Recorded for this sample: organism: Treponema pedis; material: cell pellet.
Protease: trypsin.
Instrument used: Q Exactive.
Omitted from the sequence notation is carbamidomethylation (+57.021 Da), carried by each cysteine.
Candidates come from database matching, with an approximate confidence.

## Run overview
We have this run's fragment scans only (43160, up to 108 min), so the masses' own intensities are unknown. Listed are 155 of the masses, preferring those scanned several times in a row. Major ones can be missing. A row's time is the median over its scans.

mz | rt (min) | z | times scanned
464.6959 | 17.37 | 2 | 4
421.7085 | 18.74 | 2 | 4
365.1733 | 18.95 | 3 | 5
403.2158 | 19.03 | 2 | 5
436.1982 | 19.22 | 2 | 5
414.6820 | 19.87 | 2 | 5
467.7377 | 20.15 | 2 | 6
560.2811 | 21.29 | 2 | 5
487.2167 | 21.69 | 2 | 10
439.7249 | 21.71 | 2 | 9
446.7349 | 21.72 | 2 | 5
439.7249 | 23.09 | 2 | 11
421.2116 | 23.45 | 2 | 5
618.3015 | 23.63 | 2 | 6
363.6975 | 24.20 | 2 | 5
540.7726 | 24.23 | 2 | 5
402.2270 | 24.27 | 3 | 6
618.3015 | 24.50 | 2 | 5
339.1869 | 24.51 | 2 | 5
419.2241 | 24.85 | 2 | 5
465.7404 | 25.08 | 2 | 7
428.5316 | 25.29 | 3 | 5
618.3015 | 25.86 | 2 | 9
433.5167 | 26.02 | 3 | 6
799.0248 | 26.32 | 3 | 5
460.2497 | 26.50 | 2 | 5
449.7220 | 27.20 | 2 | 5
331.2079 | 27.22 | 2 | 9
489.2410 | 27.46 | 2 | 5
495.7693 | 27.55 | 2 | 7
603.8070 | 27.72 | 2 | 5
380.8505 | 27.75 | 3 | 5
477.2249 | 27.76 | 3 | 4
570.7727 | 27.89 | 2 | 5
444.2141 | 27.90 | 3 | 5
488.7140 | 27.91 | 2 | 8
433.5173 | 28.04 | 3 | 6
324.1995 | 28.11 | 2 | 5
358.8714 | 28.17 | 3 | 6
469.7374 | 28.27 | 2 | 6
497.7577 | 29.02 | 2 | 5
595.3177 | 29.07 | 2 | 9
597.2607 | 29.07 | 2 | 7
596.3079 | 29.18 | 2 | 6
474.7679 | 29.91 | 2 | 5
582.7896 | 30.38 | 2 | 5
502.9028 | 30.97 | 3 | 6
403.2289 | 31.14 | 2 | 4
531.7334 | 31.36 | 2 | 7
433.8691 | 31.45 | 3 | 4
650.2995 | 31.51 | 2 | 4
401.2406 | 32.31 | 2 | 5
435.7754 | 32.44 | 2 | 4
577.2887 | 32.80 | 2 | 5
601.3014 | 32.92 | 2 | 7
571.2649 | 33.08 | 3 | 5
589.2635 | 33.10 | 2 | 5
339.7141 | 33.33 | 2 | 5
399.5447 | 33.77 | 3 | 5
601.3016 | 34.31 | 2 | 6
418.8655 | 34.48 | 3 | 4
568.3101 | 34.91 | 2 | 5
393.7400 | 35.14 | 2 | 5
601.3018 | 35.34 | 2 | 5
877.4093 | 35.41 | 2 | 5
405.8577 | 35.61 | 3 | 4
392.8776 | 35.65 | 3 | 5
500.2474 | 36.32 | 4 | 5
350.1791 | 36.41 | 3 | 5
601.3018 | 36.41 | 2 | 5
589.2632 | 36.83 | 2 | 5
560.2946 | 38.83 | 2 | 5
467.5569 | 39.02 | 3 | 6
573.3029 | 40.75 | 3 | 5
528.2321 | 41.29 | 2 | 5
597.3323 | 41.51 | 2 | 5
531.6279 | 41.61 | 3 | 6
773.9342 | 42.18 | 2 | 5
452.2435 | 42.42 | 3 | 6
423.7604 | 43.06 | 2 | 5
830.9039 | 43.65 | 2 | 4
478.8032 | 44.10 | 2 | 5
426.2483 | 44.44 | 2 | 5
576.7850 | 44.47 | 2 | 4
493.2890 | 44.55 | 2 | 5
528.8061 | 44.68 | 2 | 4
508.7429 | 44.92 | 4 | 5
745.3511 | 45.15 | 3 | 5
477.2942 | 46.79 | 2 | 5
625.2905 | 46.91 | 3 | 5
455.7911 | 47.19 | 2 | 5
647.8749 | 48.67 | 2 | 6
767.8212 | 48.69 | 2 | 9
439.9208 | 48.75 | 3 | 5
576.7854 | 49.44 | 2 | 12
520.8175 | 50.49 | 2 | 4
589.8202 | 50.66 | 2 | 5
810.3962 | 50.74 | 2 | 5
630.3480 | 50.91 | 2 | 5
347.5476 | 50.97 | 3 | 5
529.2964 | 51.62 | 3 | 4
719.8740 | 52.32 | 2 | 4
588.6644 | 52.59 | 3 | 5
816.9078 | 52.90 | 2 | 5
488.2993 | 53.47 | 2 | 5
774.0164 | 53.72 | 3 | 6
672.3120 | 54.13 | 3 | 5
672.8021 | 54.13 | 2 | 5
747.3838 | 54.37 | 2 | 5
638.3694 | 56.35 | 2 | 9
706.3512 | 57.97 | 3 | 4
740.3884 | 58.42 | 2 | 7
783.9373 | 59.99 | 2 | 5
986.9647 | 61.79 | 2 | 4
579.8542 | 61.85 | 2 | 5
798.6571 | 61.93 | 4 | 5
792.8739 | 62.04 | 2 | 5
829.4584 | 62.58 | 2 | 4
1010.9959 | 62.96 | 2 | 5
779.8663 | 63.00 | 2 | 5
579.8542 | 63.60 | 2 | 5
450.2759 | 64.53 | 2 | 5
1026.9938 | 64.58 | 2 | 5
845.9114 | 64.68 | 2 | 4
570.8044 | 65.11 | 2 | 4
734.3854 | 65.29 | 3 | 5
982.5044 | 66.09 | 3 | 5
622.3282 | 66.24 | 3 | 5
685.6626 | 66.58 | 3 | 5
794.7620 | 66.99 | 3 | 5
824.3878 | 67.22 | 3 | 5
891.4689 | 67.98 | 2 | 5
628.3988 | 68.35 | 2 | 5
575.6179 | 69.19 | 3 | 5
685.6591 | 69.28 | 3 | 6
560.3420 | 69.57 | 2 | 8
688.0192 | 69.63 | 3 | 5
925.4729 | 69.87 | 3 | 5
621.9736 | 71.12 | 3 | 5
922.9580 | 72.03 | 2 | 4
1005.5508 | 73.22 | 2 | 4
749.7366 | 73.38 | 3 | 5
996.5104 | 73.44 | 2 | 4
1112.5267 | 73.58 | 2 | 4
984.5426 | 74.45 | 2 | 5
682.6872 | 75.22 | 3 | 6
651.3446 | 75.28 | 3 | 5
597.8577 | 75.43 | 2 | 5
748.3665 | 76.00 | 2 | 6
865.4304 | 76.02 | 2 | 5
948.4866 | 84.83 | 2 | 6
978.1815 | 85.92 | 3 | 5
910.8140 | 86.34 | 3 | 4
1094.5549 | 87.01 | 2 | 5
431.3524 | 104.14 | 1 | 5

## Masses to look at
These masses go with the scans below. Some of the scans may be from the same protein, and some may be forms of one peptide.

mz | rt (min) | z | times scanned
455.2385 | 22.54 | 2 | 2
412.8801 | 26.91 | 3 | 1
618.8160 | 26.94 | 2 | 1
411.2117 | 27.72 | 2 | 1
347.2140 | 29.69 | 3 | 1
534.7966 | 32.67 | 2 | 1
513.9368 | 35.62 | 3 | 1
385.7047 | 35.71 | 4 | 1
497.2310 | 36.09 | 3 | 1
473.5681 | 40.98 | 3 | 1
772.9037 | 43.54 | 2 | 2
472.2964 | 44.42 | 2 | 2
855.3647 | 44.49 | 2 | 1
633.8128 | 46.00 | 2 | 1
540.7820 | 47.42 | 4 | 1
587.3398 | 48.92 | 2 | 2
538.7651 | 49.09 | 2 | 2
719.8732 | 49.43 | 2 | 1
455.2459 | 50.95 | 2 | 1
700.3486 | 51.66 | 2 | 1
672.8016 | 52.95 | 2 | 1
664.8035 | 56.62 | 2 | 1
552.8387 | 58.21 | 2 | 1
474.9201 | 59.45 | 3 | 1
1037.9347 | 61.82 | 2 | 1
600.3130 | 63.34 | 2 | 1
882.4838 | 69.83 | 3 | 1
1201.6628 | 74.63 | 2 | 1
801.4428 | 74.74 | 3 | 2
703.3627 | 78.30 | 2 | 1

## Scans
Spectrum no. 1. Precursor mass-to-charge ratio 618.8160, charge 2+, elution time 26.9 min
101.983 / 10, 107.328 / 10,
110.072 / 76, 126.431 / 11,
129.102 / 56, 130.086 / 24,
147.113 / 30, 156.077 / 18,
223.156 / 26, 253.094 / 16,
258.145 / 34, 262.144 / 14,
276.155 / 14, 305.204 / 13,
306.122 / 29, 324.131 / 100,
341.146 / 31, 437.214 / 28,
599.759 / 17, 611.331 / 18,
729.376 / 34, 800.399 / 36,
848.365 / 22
Fragment ions:
110.07: imm H
129.10: y1-H2O
130.09: y1-NH3
147.11: y1
253.09: internal-DH
258.15: y2-H2O
276.16: y2
306.12: b3-H2O
324.13: b3
341.15: internal-PEN
437.21: b4
729.38: y6
Ranking:
  ADHLAPENLEK: 0.99

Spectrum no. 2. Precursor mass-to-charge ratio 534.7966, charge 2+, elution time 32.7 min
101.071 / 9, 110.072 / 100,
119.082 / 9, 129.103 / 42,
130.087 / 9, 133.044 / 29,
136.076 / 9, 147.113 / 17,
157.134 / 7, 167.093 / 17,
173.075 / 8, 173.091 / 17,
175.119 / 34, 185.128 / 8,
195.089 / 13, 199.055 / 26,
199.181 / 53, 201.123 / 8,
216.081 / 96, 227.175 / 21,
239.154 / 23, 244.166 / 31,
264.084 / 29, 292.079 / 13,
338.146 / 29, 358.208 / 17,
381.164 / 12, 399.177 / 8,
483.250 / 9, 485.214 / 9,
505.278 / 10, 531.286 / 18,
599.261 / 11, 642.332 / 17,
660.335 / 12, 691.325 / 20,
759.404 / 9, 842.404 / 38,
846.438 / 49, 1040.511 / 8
Fragment ions:
110.07: imm H
129.10: y1-H2O
130.09: y1-NH3
147.11: y1
199.18: a2
227.18: b2
244.17: y2
338.15: internal-AEH
358.21: y3
399.18: internal-HFN
485.21: internal-AEHF
505.28: y4
642.33: y5
842.40: y7
Ranking:
  LLAEHFNPK: 0.99
Further peaks fit a co-eluting peptide: CMVTAGHSVEQLDR, 3+, precursor 534.92. Ions: y1 175.12, b2 292.08, y4 531.29, y5 660.34, y6 759.40, y9 1040.51

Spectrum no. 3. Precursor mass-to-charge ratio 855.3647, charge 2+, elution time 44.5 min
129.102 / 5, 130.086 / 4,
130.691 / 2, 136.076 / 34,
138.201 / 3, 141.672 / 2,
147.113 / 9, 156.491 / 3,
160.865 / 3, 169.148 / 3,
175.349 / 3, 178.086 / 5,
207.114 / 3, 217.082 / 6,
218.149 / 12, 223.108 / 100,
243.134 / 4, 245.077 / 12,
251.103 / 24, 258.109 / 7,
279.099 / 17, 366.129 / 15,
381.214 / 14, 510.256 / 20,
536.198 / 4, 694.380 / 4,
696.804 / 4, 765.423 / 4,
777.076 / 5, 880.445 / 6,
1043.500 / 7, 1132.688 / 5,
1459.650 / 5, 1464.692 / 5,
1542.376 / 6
Fragment ions:
129.10: y1-H2O
130.09: y1-NH3
136.08: imm Y
147.11: y1
217.08: internal-DE-CO
218.15: y2
223.11: a2
243.13: internal-IE
245.08: internal-DE
251.10: b2
258.11: internal-DAA
279.10: internal-YD
366.13: b3
381.21: y3
510.26: y4
694.38: y6
765.42: y7
880.45: y8
1043.50: y9
1459.65: y13
Ranking:
  SYDEGDYDAAIEYAK: 0.99

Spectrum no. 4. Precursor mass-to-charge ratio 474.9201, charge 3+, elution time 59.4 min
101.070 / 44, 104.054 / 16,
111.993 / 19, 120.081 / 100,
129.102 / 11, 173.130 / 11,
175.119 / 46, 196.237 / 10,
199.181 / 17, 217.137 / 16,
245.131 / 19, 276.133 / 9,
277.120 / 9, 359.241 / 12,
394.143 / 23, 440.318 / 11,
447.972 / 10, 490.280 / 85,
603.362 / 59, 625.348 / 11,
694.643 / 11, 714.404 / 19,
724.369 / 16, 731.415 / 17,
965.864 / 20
Fragment ions:
101.07: a1
104.05: imm M
120.08: imm F
175.12: y1
217.14: internal-LM-CO
245.13: internal-LM
277.12: internal-EF
359.24: y3
490.28: y4
603.36: y5
714.40: y6-NH3
731.42: y6
Ranking:
  QSSEFIQLMLAR: 0.90

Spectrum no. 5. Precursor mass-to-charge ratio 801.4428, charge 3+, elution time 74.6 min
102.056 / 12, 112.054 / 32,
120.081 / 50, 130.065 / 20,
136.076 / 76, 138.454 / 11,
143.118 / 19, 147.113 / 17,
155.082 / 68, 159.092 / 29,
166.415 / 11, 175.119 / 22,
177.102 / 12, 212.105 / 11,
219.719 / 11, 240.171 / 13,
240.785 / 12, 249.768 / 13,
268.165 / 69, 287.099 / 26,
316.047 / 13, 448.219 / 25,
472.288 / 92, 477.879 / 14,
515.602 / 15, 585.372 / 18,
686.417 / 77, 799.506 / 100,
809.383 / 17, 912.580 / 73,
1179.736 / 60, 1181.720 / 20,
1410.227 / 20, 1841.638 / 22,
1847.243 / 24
Fragment ions:
102.06: imm E
155.08: internal-PG
159.09: imm W
175.12: y1
212.11: internal-NP
268.17: internal-PGI
472.29: y4
585.37: y5
686.42: y6
799.51: y7
809.38: b8
912.58: y8
1179.74: y11
Ranking:
  LPDASNPNWVEPGIILTIPSIR: 0.90

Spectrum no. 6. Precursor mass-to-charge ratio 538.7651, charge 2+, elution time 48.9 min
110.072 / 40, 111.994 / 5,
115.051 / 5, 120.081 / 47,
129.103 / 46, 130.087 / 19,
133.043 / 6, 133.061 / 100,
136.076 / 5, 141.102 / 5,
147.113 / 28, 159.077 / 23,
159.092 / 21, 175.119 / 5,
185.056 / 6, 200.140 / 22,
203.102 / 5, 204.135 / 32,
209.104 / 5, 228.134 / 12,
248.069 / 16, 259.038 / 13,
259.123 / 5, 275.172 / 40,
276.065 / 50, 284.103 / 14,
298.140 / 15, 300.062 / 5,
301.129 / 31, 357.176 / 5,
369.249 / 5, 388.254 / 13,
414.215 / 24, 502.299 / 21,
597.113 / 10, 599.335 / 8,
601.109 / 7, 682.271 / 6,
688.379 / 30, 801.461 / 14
Fragment ions:
129.10: y1-H2O
130.09: y1-NH3
133.04: imm C(cam)
147.11: y1
159.09: imm W
204.14: y2
248.07: a2
275.17: y3
276.07: b2
388.25: y4
414.22: internal-LWN
502.30: y5
688.38: y6
801.46: y7
Ranking:
  DCLWNIAGK: 0.99

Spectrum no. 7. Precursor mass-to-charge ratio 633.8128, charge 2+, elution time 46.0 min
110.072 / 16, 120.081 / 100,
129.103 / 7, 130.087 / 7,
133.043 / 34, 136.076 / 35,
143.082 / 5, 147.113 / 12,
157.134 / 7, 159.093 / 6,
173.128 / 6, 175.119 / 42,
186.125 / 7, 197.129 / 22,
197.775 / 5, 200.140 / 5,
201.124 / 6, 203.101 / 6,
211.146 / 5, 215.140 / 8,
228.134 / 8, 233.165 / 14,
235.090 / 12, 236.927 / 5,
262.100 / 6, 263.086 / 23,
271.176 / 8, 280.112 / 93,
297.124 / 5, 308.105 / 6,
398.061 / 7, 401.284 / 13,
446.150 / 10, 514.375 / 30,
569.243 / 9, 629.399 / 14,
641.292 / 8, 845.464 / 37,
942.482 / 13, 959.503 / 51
Fragment ions:
120.08: imm F
133.04: a1
175.12: y1
271.18: y2-NH3
280.11: a2
308.11: b2
401.28: y3
446.15: internal-NSED
514.38: y4
629.40: y5
845.46: y7
942.48: y8-NH3
959.50: y8
Ranking:
  CFNSEDILIR: 0.99

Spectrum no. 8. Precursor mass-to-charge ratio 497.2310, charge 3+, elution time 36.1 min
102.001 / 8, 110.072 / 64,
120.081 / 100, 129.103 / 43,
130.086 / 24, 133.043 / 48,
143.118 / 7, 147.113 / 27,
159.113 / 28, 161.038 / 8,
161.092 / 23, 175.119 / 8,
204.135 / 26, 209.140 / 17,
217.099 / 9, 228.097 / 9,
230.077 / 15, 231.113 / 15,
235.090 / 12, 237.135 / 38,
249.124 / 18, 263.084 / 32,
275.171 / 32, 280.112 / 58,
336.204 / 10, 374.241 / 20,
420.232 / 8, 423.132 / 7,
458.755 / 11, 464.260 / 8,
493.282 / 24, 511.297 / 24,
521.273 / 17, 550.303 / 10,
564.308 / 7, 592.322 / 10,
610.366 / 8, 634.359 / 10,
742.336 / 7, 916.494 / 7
Fragment ions:
110.07: imm H
120.08: imm F
129.10: y1-H2O
130.09: y1-NH3
133.04: a1
147.11: y1
204.14: y2
209.14: internal-VH-CO
230.08: internal-DN
237.14: internal-VH
275.17: y3
280.11: a2
336.20: internal-VHV
374.24: y4
423.13: b3
511.30: y5
610.37: y6
Ranking:
  CFDNDDIVHVAGK: 0.99

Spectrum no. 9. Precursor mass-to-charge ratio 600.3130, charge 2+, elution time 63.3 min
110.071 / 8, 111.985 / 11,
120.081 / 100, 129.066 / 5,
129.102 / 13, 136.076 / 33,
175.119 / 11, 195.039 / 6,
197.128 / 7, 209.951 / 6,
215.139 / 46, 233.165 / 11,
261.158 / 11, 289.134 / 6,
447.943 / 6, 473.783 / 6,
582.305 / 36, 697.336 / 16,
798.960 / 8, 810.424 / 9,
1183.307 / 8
Fragment ions: -
Ranking: no reliable match

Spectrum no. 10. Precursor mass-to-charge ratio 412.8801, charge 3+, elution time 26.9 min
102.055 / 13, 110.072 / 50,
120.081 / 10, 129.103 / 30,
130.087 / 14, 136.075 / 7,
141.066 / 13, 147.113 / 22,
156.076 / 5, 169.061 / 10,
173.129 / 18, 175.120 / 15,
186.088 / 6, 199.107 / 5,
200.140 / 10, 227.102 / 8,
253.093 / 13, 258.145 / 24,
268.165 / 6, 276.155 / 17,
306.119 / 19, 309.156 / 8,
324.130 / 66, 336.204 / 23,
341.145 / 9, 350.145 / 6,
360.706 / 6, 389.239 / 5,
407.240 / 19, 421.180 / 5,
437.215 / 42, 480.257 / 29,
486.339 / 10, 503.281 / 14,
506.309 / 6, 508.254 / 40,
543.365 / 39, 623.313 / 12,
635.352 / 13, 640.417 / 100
The same neutral mass as scan 1, in a different charge state and at about the same time. The peaks in common include that scan's b3, b4, y1 and y2.
Fragment ions:
102.06: imm E
110.07: imm H
129.10: y1-H2O
130.09: y1-NH3
147.11: y1
169.06: b2-H2O
199.11: internal-PE-CO
227.10: internal-PE
253.09: internal-DH
258.15: y2-H2O
276.16: y2
306.12: b3-H2O
324.13: b3
341.15: internal-PEN
389.24: y3
437.22: b4
480.26: a5
503.28: y4
508.25: b5
Ranking:
  ADHLAPENLEK: 0.99

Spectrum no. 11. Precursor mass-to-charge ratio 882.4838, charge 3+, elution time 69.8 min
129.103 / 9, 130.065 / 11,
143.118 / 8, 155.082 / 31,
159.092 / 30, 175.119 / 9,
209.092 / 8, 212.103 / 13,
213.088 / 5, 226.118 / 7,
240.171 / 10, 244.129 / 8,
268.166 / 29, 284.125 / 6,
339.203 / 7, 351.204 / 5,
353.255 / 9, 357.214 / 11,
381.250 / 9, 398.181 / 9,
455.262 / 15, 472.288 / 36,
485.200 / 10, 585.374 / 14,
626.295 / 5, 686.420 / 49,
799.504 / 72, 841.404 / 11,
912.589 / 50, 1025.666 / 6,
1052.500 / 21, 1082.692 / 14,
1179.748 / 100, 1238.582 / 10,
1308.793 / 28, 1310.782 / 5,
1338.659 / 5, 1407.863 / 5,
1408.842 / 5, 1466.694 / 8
Against scan 5, this peptide measures about 243.12 Da heavier. The peaks in common include that scan's y1, y4, y5, y6, y7, y8 and y11. Shifted by that mass: that scan's b8 to 1052.50 (b10 here).
Fragment ions:
155.08: internal-PG
159.09: imm W
175.12: y1
212.10: internal-NP
213.09: internal-PD
226.12: b2-H2O
244.13: b2
268.17: internal-PGI
284.13: internal-PDA
339.20: b3-H2O
357.21: b3
381.25: internal-PGII
398.18: internal-PNW
455.26: y4-NH3
472.29: y4
485.20: internal-PDASN
585.37: y5
626.30: internal-PNWVE
686.42: y6
799.50: y7
841.40: b8
912.59: y8
1025.67: y9
1052.50: b10
1082.69: y10
1179.75: y11
1238.58: b11
1308.79: y12
1407.86: y13
1466.69: b13
Ranking:
  DKLPDASNPNWVEPGIILTIPSIR: 0.99

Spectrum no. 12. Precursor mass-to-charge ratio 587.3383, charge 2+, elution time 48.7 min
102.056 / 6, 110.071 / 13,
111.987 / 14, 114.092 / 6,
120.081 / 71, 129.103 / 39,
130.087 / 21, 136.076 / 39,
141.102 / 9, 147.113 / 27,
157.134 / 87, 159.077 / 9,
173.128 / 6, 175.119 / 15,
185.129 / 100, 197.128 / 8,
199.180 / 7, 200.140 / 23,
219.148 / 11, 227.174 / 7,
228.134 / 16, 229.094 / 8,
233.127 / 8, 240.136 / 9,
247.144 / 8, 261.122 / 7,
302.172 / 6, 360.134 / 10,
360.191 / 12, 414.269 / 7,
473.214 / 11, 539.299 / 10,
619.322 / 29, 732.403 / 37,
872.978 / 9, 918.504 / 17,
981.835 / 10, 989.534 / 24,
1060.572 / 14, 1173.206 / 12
Fragment ions:
129.10: y1-H2O
130.09: y1-NH3
147.11: y1
157.13: a2
159.08: internal-AS
185.13: b2
200.14: internal-LN-CO
228.13: internal-LN
229.09: internal-NN
360.13: internal-NNM
473.21: internal-LNNM
619.32: y5
732.40: y6
918.50: y8
989.53: y9
1060.57: y10
Ranking:
  IAASVLNNMLK: 0.99

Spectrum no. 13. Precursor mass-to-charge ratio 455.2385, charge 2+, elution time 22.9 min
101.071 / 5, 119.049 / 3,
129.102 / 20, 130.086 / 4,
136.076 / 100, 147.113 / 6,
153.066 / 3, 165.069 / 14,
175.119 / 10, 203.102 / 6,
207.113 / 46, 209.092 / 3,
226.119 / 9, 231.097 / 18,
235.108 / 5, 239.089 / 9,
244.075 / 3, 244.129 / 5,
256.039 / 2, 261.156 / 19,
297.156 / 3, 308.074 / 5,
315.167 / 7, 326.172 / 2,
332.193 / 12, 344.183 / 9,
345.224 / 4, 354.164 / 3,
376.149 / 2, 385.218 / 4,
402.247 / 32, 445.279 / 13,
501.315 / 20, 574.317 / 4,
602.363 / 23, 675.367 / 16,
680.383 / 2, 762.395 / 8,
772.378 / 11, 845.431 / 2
Fragment ions:
129.10: y1-H2O
130.09: y1-NH3
136.08: imm Y
147.11: y1
203.10: internal-TE-CO
207.11: a2
231.10: internal-TE
235.11: b2
244.13: y2-NH3
261.16: y2
315.17: y3-NH3
326.17: internal-TEL-H2O
332.19: y3
344.18: internal-TEL
445.28: y4
574.32: y5
675.37: y6
Ranking:
  AYTELANK: 0.99
Further peaks fit a co-eluting peptide: M(+15.99)CTVGGIR, 2+, precursor 455.22. Ions: y1 175.12, b2 308.07, y3 345.22, y4 402.25, y5 501.32, y6 602.36, y7 762.40

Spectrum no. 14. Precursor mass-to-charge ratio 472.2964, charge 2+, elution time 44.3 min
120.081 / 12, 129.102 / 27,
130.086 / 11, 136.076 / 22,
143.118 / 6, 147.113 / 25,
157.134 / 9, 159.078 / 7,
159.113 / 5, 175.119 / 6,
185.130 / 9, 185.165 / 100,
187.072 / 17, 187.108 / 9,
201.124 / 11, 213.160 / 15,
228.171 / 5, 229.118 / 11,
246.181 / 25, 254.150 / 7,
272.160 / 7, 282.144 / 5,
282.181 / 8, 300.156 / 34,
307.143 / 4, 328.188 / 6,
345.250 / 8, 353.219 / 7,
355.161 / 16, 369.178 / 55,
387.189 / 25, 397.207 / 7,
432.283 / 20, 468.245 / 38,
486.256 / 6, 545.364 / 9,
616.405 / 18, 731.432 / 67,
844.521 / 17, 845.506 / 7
Fragment ions:
129.10: y1-H2O
130.09: y1-NH3
147.11: y1
157.13: internal-AL-CO
159.08: internal-DA-CO
159.11: internal-SV-CO
185.13: internal-AL
185.17: a2
187.07: internal-DA
187.11: internal-SV
201.12: internal-LS
213.16: b2
228.17: y2-H2O
229.12: internal-LD
246.18: y2
254.15: internal-ALS-H2O
272.16: internal-ALS
300.16: internal-LDA
328.19: b3
345.25: y3
387.19: internal-DALS
432.28: y4
545.36: y5
616.41: y6
731.43: y7
844.52: y8
Ranking:
  VLDALSVVK: 0.99

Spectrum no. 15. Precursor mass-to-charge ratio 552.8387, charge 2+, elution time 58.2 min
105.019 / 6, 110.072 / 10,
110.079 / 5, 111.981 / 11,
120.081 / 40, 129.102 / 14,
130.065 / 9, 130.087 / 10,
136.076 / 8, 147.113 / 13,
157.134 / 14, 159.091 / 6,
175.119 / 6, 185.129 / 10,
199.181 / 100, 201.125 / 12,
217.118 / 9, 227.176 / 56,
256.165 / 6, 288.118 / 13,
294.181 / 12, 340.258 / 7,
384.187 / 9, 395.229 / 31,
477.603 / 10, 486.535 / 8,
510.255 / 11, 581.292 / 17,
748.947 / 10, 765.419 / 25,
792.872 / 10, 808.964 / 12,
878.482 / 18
Fragment ions:
120.08: imm F
129.10: y1-H2O
130.09: y1-NH3
147.11: y1
157.13: internal-LA-CO
185.13: internal-LA
199.18: a2
227.18: b2
256.17: internal-AIA
288.12: internal-ADT
294.18: y2
340.26: b3
395.23: y3
510.26: y4
581.29: y5
765.42: y7
Ranking:
  ILLAIADTFK: 0.99

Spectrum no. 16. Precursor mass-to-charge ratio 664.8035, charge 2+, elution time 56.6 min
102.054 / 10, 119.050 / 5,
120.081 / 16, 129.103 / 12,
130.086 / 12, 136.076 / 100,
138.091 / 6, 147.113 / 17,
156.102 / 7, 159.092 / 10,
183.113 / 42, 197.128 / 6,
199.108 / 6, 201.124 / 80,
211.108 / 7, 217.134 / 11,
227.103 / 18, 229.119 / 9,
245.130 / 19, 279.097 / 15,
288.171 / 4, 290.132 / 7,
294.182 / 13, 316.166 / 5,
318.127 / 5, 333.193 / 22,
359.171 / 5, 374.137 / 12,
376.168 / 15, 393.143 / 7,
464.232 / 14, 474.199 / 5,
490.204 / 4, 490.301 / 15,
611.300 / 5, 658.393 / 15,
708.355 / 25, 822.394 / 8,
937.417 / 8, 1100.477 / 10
Fragment ions:
102.05: a1
120.08: imm F
129.10: y1-H2O
130.09: y1-NH3
136.08: imm Y
147.11: y1
159.09: imm W
201.12: a2
211.11: b2-H2O
217.13: internal-PF-CO
229.12: b2
245.13: internal-PF
279.10: internal-YD
290.13: internal-MW-CO
316.17: y2-NH3
318.13: internal-MW
333.19: y2
359.17: internal-NPF
376.17: internal-PFM
393.14: internal-YDN
464.23: y3
474.20: internal-DNPF
611.30: y4
708.36: y5
822.39: y6
937.42: y7
1100.48: y8
Ranking:
  EVYDNPFMWK: 0.99

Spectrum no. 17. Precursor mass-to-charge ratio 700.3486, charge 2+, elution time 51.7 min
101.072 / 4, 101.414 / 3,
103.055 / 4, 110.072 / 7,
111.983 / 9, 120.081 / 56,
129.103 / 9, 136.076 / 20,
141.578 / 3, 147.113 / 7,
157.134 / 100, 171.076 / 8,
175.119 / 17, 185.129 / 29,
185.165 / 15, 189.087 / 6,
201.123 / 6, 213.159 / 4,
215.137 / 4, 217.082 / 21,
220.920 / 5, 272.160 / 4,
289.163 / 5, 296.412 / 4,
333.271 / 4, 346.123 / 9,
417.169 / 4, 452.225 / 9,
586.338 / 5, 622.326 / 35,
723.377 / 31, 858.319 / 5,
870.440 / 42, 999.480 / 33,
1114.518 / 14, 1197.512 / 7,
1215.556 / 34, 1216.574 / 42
Fragment ions:
120.08: imm F
136.08: imm Y
157.13: a2
175.12: y1
185.13: b2
189.09: internal-TD-CO
215.14: internal-IT
217.08: internal-TD
272.16: internal-TGL
289.16: y2
346.12: internal-TDE
452.23: y3
622.33: y5
723.38: y6
870.44: y7
999.48: y8
1114.52: y9
1215.56: y10
Ranking:
  AITDEFTGLYNR: 0.99

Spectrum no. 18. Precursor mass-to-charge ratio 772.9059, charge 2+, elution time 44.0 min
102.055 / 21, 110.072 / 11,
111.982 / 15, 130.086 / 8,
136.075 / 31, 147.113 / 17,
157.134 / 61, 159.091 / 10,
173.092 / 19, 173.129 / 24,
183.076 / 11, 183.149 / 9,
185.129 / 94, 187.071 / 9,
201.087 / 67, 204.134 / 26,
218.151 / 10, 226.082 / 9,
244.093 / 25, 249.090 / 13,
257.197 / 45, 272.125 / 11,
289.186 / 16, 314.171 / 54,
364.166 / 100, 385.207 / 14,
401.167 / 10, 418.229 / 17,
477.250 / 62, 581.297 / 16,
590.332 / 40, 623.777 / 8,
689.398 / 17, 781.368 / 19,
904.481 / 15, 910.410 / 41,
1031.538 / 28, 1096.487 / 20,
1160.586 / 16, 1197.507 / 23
Fragment ions:
102.06: imm E
130.09: y1-NH3
147.11: y1
157.13: a2
173.09: internal-AE-CO
183.08: internal-AE-H2O
185.13: b2
187.07: internal-EG
201.09: internal-AE
204.13: y2
244.09: internal-GAD
272.13: internal-AEA
314.17: b3
364.17: y3
385.21: b4
401.17: internal-AEAE
477.25: y4
590.33: y5
689.40: y6
1031.54: y10
1160.59: y11
Ranking:
  IAEAEGADVVIICGK: 0.99
Further peaks fit a co-eluting peptide: VTM(+15.99)TWEEAYEAAK, 2+, precursor 772.85. Ions: y2 218.15, y3 289.19, y4 418.23, y5 581.30, y7 781.37, y8 910.41, y9 1096.49

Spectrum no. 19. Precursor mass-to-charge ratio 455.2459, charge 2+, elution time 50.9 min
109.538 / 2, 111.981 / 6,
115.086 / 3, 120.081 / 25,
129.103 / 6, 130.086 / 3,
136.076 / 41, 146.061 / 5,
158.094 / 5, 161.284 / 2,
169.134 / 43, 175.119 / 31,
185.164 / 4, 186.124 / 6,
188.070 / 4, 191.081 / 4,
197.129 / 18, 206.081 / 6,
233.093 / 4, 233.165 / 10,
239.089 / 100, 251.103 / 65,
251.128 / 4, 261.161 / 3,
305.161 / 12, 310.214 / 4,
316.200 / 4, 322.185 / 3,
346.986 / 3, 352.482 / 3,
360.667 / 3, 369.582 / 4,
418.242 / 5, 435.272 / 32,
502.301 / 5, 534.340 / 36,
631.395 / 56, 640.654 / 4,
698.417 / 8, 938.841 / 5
Fragment ions:
120.08: imm F
136.08: imm Y
158.09: y1-NH3
169.13: internal-PV-CO
175.12: y1
197.13: internal-PV
233.17: internal-LF-CO
251.10: a2
261.16: internal-LF
305.16: y2-NH3
310.21: internal-PVL
316.20: y5++
322.19: y2
418.24: y3-NH3
435.27: y3
534.34: y4
631.40: y5
Ranking:
  DYPVLFR: 0.99

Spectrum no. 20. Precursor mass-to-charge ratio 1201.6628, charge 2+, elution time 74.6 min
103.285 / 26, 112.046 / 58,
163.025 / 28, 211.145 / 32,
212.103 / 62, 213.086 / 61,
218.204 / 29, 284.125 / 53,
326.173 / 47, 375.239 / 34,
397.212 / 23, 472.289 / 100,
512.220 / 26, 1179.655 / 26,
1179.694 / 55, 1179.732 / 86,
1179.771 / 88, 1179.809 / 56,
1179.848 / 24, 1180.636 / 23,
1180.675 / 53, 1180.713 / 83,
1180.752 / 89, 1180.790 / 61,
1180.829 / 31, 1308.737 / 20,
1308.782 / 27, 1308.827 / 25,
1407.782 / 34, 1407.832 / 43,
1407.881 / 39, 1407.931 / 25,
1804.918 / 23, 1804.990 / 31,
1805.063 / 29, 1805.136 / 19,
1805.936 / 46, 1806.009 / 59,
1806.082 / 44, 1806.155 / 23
Relative to scan 11, this peptide measures about 243.12 Da lighter. Shared peaks include that scan's y4, y11, y12 and y13.
Fragment ions:
211.15: b2
284.13: internal-PDA
326.17: b3
375.24: y3
397.21: b4
472.29: y4
1179.73: y11
1308.78: y12
1407.88: y13
1805.06: y16
Ranking:
  LPDASNPNWVEPGIILTIPSIR: 0.90

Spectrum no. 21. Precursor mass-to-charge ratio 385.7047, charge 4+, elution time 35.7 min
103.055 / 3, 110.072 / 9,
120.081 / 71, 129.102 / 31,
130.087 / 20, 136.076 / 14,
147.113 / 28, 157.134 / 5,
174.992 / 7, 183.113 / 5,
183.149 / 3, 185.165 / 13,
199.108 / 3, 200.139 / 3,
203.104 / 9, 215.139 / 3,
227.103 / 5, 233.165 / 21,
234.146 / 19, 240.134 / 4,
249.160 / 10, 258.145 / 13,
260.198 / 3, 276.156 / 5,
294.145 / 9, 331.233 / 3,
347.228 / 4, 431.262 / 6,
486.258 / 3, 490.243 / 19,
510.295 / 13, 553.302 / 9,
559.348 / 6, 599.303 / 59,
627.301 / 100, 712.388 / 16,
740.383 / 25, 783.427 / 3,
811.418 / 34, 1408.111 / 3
Compared with scan 10, this peptide measures about 303.17 Da heavier. Recurring here: scan 10's y1 and y2. Shifted by that mass: that scan's b3 to 627.30 (b5 here), b4 to 740.38 (b6 here), b5 to 811.42 (b7 here).
Fragment ions:
110.07: imm H
120.08: imm F
129.10: y1-H2O
130.09: y1-NH3
147.11: y1
199.11: internal-PE-CO
227.10: internal-PE
258.15: y2-H2O
276.16: y2
486.26: y4-NH3
490.24: b4
599.30: a5
627.30: b5
712.39: a6
740.38: b6
783.43: a7
811.42: b7
Ranking:
  FRADHLAPENLEK: 0.99

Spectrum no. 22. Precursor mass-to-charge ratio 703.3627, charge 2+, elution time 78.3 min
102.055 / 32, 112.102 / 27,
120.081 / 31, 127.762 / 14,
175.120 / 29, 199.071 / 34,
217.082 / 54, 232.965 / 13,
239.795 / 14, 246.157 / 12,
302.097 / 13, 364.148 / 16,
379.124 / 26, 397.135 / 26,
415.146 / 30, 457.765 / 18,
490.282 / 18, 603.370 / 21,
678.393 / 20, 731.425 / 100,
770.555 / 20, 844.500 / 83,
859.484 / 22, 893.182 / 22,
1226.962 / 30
Relative to scan 4, this peptide measures about 17.03 Da lighter. The peaks in common include that scan's y1, y4, y5 and y6.
Fragment ions:
102.06: imm E
120.08: imm F
175.12: y1
199.07: b2
217.08: internal-SE
246.16: y2
397.14: b4-H2O
415.15: b4
490.28: y4
603.37: y5
731.43: y6
844.50: y7
Ranking:
  (-17.03)-QSSEFIQLMLAR: 0.99

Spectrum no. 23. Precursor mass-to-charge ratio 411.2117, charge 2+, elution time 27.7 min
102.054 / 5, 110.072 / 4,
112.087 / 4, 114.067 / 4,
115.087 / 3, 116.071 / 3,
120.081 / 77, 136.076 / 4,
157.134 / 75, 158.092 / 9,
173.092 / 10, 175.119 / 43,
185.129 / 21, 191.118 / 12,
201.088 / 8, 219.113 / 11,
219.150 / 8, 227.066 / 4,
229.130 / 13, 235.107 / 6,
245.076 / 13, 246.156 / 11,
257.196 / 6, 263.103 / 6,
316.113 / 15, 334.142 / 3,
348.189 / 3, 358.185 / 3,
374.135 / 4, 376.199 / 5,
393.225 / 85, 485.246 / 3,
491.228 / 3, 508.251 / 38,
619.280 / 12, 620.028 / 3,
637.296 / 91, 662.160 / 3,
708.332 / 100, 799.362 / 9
Fragment ions:
102.05: imm E
112.09: imm R-NH3
120.08: imm F
157.13: a2
158.09: y1-NH3
173.09: internal-AE-CO
175.12: y1
185.13: b2
191.12: internal-FA-CO
201.09: internal-AE
219.11: internal-FA
227.07: internal-ED-H2O
229.13: y2-NH3
235.11: internal-DF-CO
245.08: internal-ED
246.16: y2
263.10: internal-DF
316.11: internal-AED
334.14: internal-DFA
376.20: y3-NH3
393.23: y3
491.23: y4-NH3
508.25: y4
619.28: y5-H2O
637.30: y5
708.33: y6
Ranking:
  LAEDFAR: 0.99

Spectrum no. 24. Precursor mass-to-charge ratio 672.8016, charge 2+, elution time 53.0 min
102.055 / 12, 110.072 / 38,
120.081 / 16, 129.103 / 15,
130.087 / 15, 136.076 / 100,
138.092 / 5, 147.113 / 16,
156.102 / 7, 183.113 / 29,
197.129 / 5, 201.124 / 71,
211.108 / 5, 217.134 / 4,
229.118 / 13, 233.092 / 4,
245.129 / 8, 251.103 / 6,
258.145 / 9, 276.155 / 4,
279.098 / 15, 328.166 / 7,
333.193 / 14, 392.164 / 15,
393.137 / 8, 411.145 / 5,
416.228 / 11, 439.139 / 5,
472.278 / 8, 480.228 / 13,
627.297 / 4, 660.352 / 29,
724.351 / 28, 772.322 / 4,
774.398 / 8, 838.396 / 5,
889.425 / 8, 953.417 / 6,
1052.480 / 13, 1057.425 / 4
Against scan 16, this peptide measures about 16.00 Da heavier. Shared peaks include scan 16's b2, y1 and y2. Shifted by that mass: that scan's y3 to 480.23, y4 to 627.30, y5 to 724.35, y6 to 838.40, y7 to 953.42.
Fragment ions:
102.06: a1
120.08: imm F
129.10: y1-H2O
130.09: y1-NH3
136.08: imm Y
147.11: y1
201.12: a2
211.11: b2-H2O
217.13: internal-PF-CO
229.12: b2
245.13: internal-PF
251.10: internal-YD-CO
279.10: internal-YD
333.19: y2
392.16: internal-PFM(+15.99)
416.23: y3-CH4SO
480.23: y3
627.30: y4
660.35: y5-CH4SO
724.35: y5
774.40: y6-CH4SO
838.40: y6
889.43: y7-CH4SO
953.42: y7
1052.48: y8-CH4SO
Ranking:
  EVYDNPFM(+15.99)WK: 0.99

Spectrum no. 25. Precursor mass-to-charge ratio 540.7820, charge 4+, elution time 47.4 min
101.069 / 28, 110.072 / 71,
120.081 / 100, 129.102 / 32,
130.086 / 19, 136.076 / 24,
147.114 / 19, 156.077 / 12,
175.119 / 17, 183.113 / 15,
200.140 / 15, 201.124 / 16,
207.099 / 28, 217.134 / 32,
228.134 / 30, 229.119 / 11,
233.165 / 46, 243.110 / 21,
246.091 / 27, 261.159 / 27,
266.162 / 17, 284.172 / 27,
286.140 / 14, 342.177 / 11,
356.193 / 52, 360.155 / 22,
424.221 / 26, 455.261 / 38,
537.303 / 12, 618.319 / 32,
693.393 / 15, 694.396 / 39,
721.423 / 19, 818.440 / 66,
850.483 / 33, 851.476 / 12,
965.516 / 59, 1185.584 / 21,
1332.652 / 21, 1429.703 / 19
Fragment ions: -
Ranking: unknown

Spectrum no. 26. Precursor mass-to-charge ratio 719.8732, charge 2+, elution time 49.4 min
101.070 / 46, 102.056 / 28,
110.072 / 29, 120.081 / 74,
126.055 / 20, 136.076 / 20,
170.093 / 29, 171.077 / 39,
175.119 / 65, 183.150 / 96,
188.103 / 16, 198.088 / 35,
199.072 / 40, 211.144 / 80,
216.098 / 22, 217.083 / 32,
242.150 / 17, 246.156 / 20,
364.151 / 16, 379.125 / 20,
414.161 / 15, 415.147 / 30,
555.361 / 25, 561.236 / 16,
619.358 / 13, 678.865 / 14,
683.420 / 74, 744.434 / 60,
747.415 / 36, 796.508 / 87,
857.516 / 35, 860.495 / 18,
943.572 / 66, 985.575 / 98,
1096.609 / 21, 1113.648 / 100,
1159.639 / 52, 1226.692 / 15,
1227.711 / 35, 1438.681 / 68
Compared with scan 4, the neutral mass is about 15.99 Da heavier. Recurring here: scan 4's y1. Moved by the same mass: scan 4's y5 to 619.36, y6 to 747.42.
Fragment ions:
101.07: a1
102.06: imm E
120.08: imm F
175.12: y1
188.10: a2
198.09: b2-H2O
199.07: b2-NH3
216.10: b2
246.16: y2
364.15: internal-SEF
414.16: b4-H2O
415.15: b4-NH3
555.36: y5-CH4SO
561.24: b5-H2O
619.36: y5
683.42: y6-CH4SO
747.42: y6
796.51: y7-CH4SO
860.50: y7
943.57: y8-CH4SO
1159.64: y10-CH4SO
Ranking:
  QSSEFIQLM(+15.99)LAR: 0.99

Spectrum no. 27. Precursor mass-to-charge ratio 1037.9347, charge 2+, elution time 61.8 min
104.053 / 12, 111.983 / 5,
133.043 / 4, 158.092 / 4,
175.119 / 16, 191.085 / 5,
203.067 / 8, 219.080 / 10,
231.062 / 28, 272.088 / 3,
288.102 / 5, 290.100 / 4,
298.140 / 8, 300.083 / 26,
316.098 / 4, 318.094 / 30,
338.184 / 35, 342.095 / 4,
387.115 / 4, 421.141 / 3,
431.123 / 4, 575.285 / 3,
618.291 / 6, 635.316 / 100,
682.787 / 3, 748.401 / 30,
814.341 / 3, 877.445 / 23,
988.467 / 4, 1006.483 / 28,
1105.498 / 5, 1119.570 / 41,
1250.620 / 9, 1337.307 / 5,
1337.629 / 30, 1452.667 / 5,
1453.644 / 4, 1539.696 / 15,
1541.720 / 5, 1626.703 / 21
Fragment ions:
104.05: imm M
158.09: y1-NH3
175.12: y1
191.09: internal-SM-CO
203.07: a2
219.08: internal-SM
231.06: b2
290.10: a3
298.14: internal-PAE
300.08: b3-H2O
318.09: b3
338.18: y2
421.14: internal-DSMS
431.12: b4-H2O
618.29: y5-NH3
635.32: y5
748.40: y6
877.45: y7
988.47: y8-H2O
1006.48: y8
1119.57: y9
1250.62: y10
1337.63: y11
1452.67: y12
1539.70: y13
Ranking:
  DDSMSSDSMLEELPAEYR: 0.99

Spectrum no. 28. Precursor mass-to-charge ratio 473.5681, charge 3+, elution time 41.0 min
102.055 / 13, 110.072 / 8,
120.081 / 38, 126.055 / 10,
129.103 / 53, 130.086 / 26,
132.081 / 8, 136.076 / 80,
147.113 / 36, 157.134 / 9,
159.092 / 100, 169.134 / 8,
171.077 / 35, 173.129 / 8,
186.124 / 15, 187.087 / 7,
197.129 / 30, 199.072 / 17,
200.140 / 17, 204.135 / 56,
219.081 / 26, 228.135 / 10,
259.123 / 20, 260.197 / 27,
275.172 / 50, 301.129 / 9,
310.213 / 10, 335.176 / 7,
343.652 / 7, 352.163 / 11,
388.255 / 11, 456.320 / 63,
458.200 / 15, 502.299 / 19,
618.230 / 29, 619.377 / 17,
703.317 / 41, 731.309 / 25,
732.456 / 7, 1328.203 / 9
Relative to scan 6, the neutral mass is about 342.17 Da heavier. The peaks in common include scan 6's y1, y2, y3, y4 and y5. Shifted by that mass: that scan's b2 to 618.23 (b5 here).
Fragment ions:
102.06: imm E
129.10: y1-H2O
130.09: y1-NH3
147.11: y1
159.09: imm W
186.12: y2-H2O
204.14: y2
275.17: y3
388.26: y4
458.20: b4
502.30: y5
618.23: b5
703.32: a6
731.31: b6
Ranking:
  GERDCLWNIAGK: 0.99

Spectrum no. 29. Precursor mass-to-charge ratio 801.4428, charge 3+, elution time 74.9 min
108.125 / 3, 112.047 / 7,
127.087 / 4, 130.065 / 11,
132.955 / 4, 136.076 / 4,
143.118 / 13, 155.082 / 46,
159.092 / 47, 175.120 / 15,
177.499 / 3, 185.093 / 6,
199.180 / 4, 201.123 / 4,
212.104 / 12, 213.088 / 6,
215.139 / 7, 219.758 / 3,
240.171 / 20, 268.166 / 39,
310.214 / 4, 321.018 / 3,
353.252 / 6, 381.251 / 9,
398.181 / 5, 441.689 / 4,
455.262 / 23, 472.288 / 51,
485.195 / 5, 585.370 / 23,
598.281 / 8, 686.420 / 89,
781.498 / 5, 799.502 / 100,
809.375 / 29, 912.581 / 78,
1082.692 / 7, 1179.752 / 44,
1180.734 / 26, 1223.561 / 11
Same precursor as scan 5 and at about the same time. The peaks in common include scan 5's b8, y1, y4, y5, y6, y7, y8 and y11.
Fragment ions:
127.09: internal-PG-CO
155.08: internal-PG
159.09: imm W
175.12: y1
185.09: internal-PS
201.12: internal-SI
212.10: internal-NP
213.09: internal-PD
215.14: internal-LT
268.17: internal-PGI
381.25: internal-PGII
398.18: internal-PNW
455.26: y4-NH3
472.29: y4
485.20: internal-PDASN
585.37: y5
598.28: b6
686.42: y6
781.50: y7-H2O
799.50: y7
809.38: b8
912.58: y8
1082.69: y10
1179.75: y11
1223.56: b11
Ranking:
  LPDASNPNWVEPGIILTIPSIR: 0.90

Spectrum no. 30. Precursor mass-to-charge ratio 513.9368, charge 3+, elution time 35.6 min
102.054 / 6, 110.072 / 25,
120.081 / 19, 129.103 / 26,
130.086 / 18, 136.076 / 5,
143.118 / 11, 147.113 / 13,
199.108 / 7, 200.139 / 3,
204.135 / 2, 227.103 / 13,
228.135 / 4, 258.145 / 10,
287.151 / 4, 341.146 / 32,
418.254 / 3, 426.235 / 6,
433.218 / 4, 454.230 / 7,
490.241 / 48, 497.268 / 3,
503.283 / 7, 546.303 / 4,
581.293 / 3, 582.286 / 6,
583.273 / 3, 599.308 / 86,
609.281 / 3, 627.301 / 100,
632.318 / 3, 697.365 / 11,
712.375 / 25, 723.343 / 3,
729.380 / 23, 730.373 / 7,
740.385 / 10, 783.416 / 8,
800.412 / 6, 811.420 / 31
The same neutral mass as scan 21, at another charge and at about the same time. The peaks in common include scan 21's b4, b5, b6, b7 and y1.
Fragment ions:
102.05: imm E
110.07: imm H
120.08: imm F
129.10: y1-H2O
130.09: y1-NH3
147.11: y1
199.11: internal-PE-CO
200.14: internal-NL-CO
227.10: internal-PE
228.14: internal-NL
258.15: y2-H2O
287.15: b2-NH3
341.15: internal-PEN
454.23: internal-PENL
490.24: b4
503.28: y4
583.27: internal-PENLE
599.31: a5
627.30: b5
729.38: y6
740.39: b6
800.41: y7
811.42: b7
Ranking:
  FRADHLAPENLEK: 0.99

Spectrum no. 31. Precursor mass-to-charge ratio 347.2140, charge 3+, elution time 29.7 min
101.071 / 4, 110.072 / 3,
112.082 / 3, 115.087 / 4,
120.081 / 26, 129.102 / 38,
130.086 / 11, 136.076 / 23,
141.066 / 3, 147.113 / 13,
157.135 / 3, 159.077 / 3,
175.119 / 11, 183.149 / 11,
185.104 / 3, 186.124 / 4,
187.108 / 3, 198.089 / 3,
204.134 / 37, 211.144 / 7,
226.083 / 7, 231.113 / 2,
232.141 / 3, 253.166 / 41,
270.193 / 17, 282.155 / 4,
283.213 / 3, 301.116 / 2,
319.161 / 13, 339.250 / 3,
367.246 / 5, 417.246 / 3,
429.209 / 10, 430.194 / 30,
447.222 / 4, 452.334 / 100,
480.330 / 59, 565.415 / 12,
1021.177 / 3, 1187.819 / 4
Fragment ions:
101.07: imm Q
129.10: y1-H2O
130.09: y1-NH3
147.11: y1
175.12: b3-H2O++
183.15: internal-PL-CO
186.12: y2-H2O
187.11: y2-NH3
204.13: y2
211.14: internal-PL
253.17: b2-NH3
270.19: b2
301.12: internal-QDG
319.16: y3
339.25: a3
367.25: b3
429.21: y4-H2O
430.19: y4-NH3
447.22: y4
452.33: a4
480.33: b4
Ranking:
  IRPLLQDGK: 0.99

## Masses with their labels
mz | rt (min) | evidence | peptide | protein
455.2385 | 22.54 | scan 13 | AYTELANK | Treponemal membrane protein (S5ZXV9)
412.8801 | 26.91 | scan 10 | ADHLAPENLEK | glyS
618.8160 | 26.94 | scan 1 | ADHLAPENLEK | glyS
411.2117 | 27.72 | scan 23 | LAEDFAR | Treponemal membrane protein (S5ZXV9)
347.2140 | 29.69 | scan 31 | IRPLLQDGK | ychF
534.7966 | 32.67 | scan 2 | LLAEHFNPK | ychF
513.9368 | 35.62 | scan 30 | FRADHLAPENLEK | glyS
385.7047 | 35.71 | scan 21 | FRADHLAPENLEK | glyS
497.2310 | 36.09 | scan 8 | CFDNDDIVHVAGK | ychF
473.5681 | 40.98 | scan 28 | GERDCLWNIAGK | Treponemal membrane protein (S5ZXV9)
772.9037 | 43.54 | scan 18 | IAEAEGADVVIICGK | ychF
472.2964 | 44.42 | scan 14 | VLDALSVVK | Treponemal membrane protein (S5ZXV9)
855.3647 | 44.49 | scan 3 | SYDEGDYDAAIEYAK | Treponemal membrane protein (S5ZXV9)
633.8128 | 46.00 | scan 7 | CFNSEDILIR | diguanylate cyclase (S5ZSE2)
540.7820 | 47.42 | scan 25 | unassigned | -
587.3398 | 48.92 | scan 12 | IAASVLNNMLK | diguanylate cyclase (S5ZSE2)
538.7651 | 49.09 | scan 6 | DCLWNIAGK | Treponemal membrane protein (S5ZXV9)
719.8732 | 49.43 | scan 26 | QSSEFIQLM(+15.99)LAR | Treponemal membrane protein (S5ZXV9)
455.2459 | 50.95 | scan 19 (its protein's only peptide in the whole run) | DYPVLFR | Uncharacterized protein (A0AA87TEA3) (rests on one peptide)
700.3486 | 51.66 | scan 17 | AITDEFTGLYNR | diguanylate cyclase (S5ZSE2)
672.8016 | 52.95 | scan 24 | EVYDNPFM(+15.99)WK | Treponemal membrane protein (S5ZXV9)
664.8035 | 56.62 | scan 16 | EVYDNPFMWK | Treponemal membrane protein (S5ZXV9)
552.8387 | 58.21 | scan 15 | ILLAIADTFK | diguanylate cyclase (S5ZSE2)
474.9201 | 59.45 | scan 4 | QSSEFIQLMLAR | Treponemal membrane protein (S5ZXV9)
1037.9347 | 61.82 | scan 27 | DDSMSSDSMLEELPAEYR | Treponemal membrane protein (S5ZXV9)
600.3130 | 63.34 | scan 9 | unassigned | -
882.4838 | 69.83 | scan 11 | DKLPDASNPNWVEPGIILTIPSIR | Treponemal membrane protein (S5ZXV9)
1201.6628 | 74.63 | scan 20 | LPDASNPNWVEPGIILTIPSIR | Treponemal membrane protein (S5ZXV9)
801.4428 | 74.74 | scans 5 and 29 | LPDASNPNWVEPGIILTIPSIR | Treponemal membrane protein (S5ZXV9)
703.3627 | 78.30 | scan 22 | (-17.03)-QSSEFIQLMLAR | Treponemal membrane protein (S5ZXV9)

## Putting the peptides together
- Scans 1, 10, 21 and 30: 2 peptides of Glycine--tRNA ligase (glyS, S5ZYR0, Treponema pedis). These scans cover residues 100-112 of its 451 residues.
- Scans 2, 8, 18 and 31: 4 peptides of Ribosome-binding ATPase YchF (ychF, S6A8B7, Treponema pedis). These scans cover residues 53-61, 106-118, 171-179 and 229-243 of its 368 residues.
- Scans 3, 4, 5, 6, 11, 13, 14, 16, 20, 22, 23, 24, 26, 27, 28 and 29: 11 peptides of Treponemal membrane protein (TPE_0312, S5ZXV9, Treponema pedis). These scans cover residues 33-74, 133-141, 155-172, 178-189, 191-200 and 208-231 of its 251 residues.
- Scans 7, 12, 15 and 17: 4 peptides of diguanylate cyclase (TPE_0509, S5ZSE2, Treponema pedis). These scans cover residues 125-135, 162-173, 219-228 and 230-239 of its 327 residues.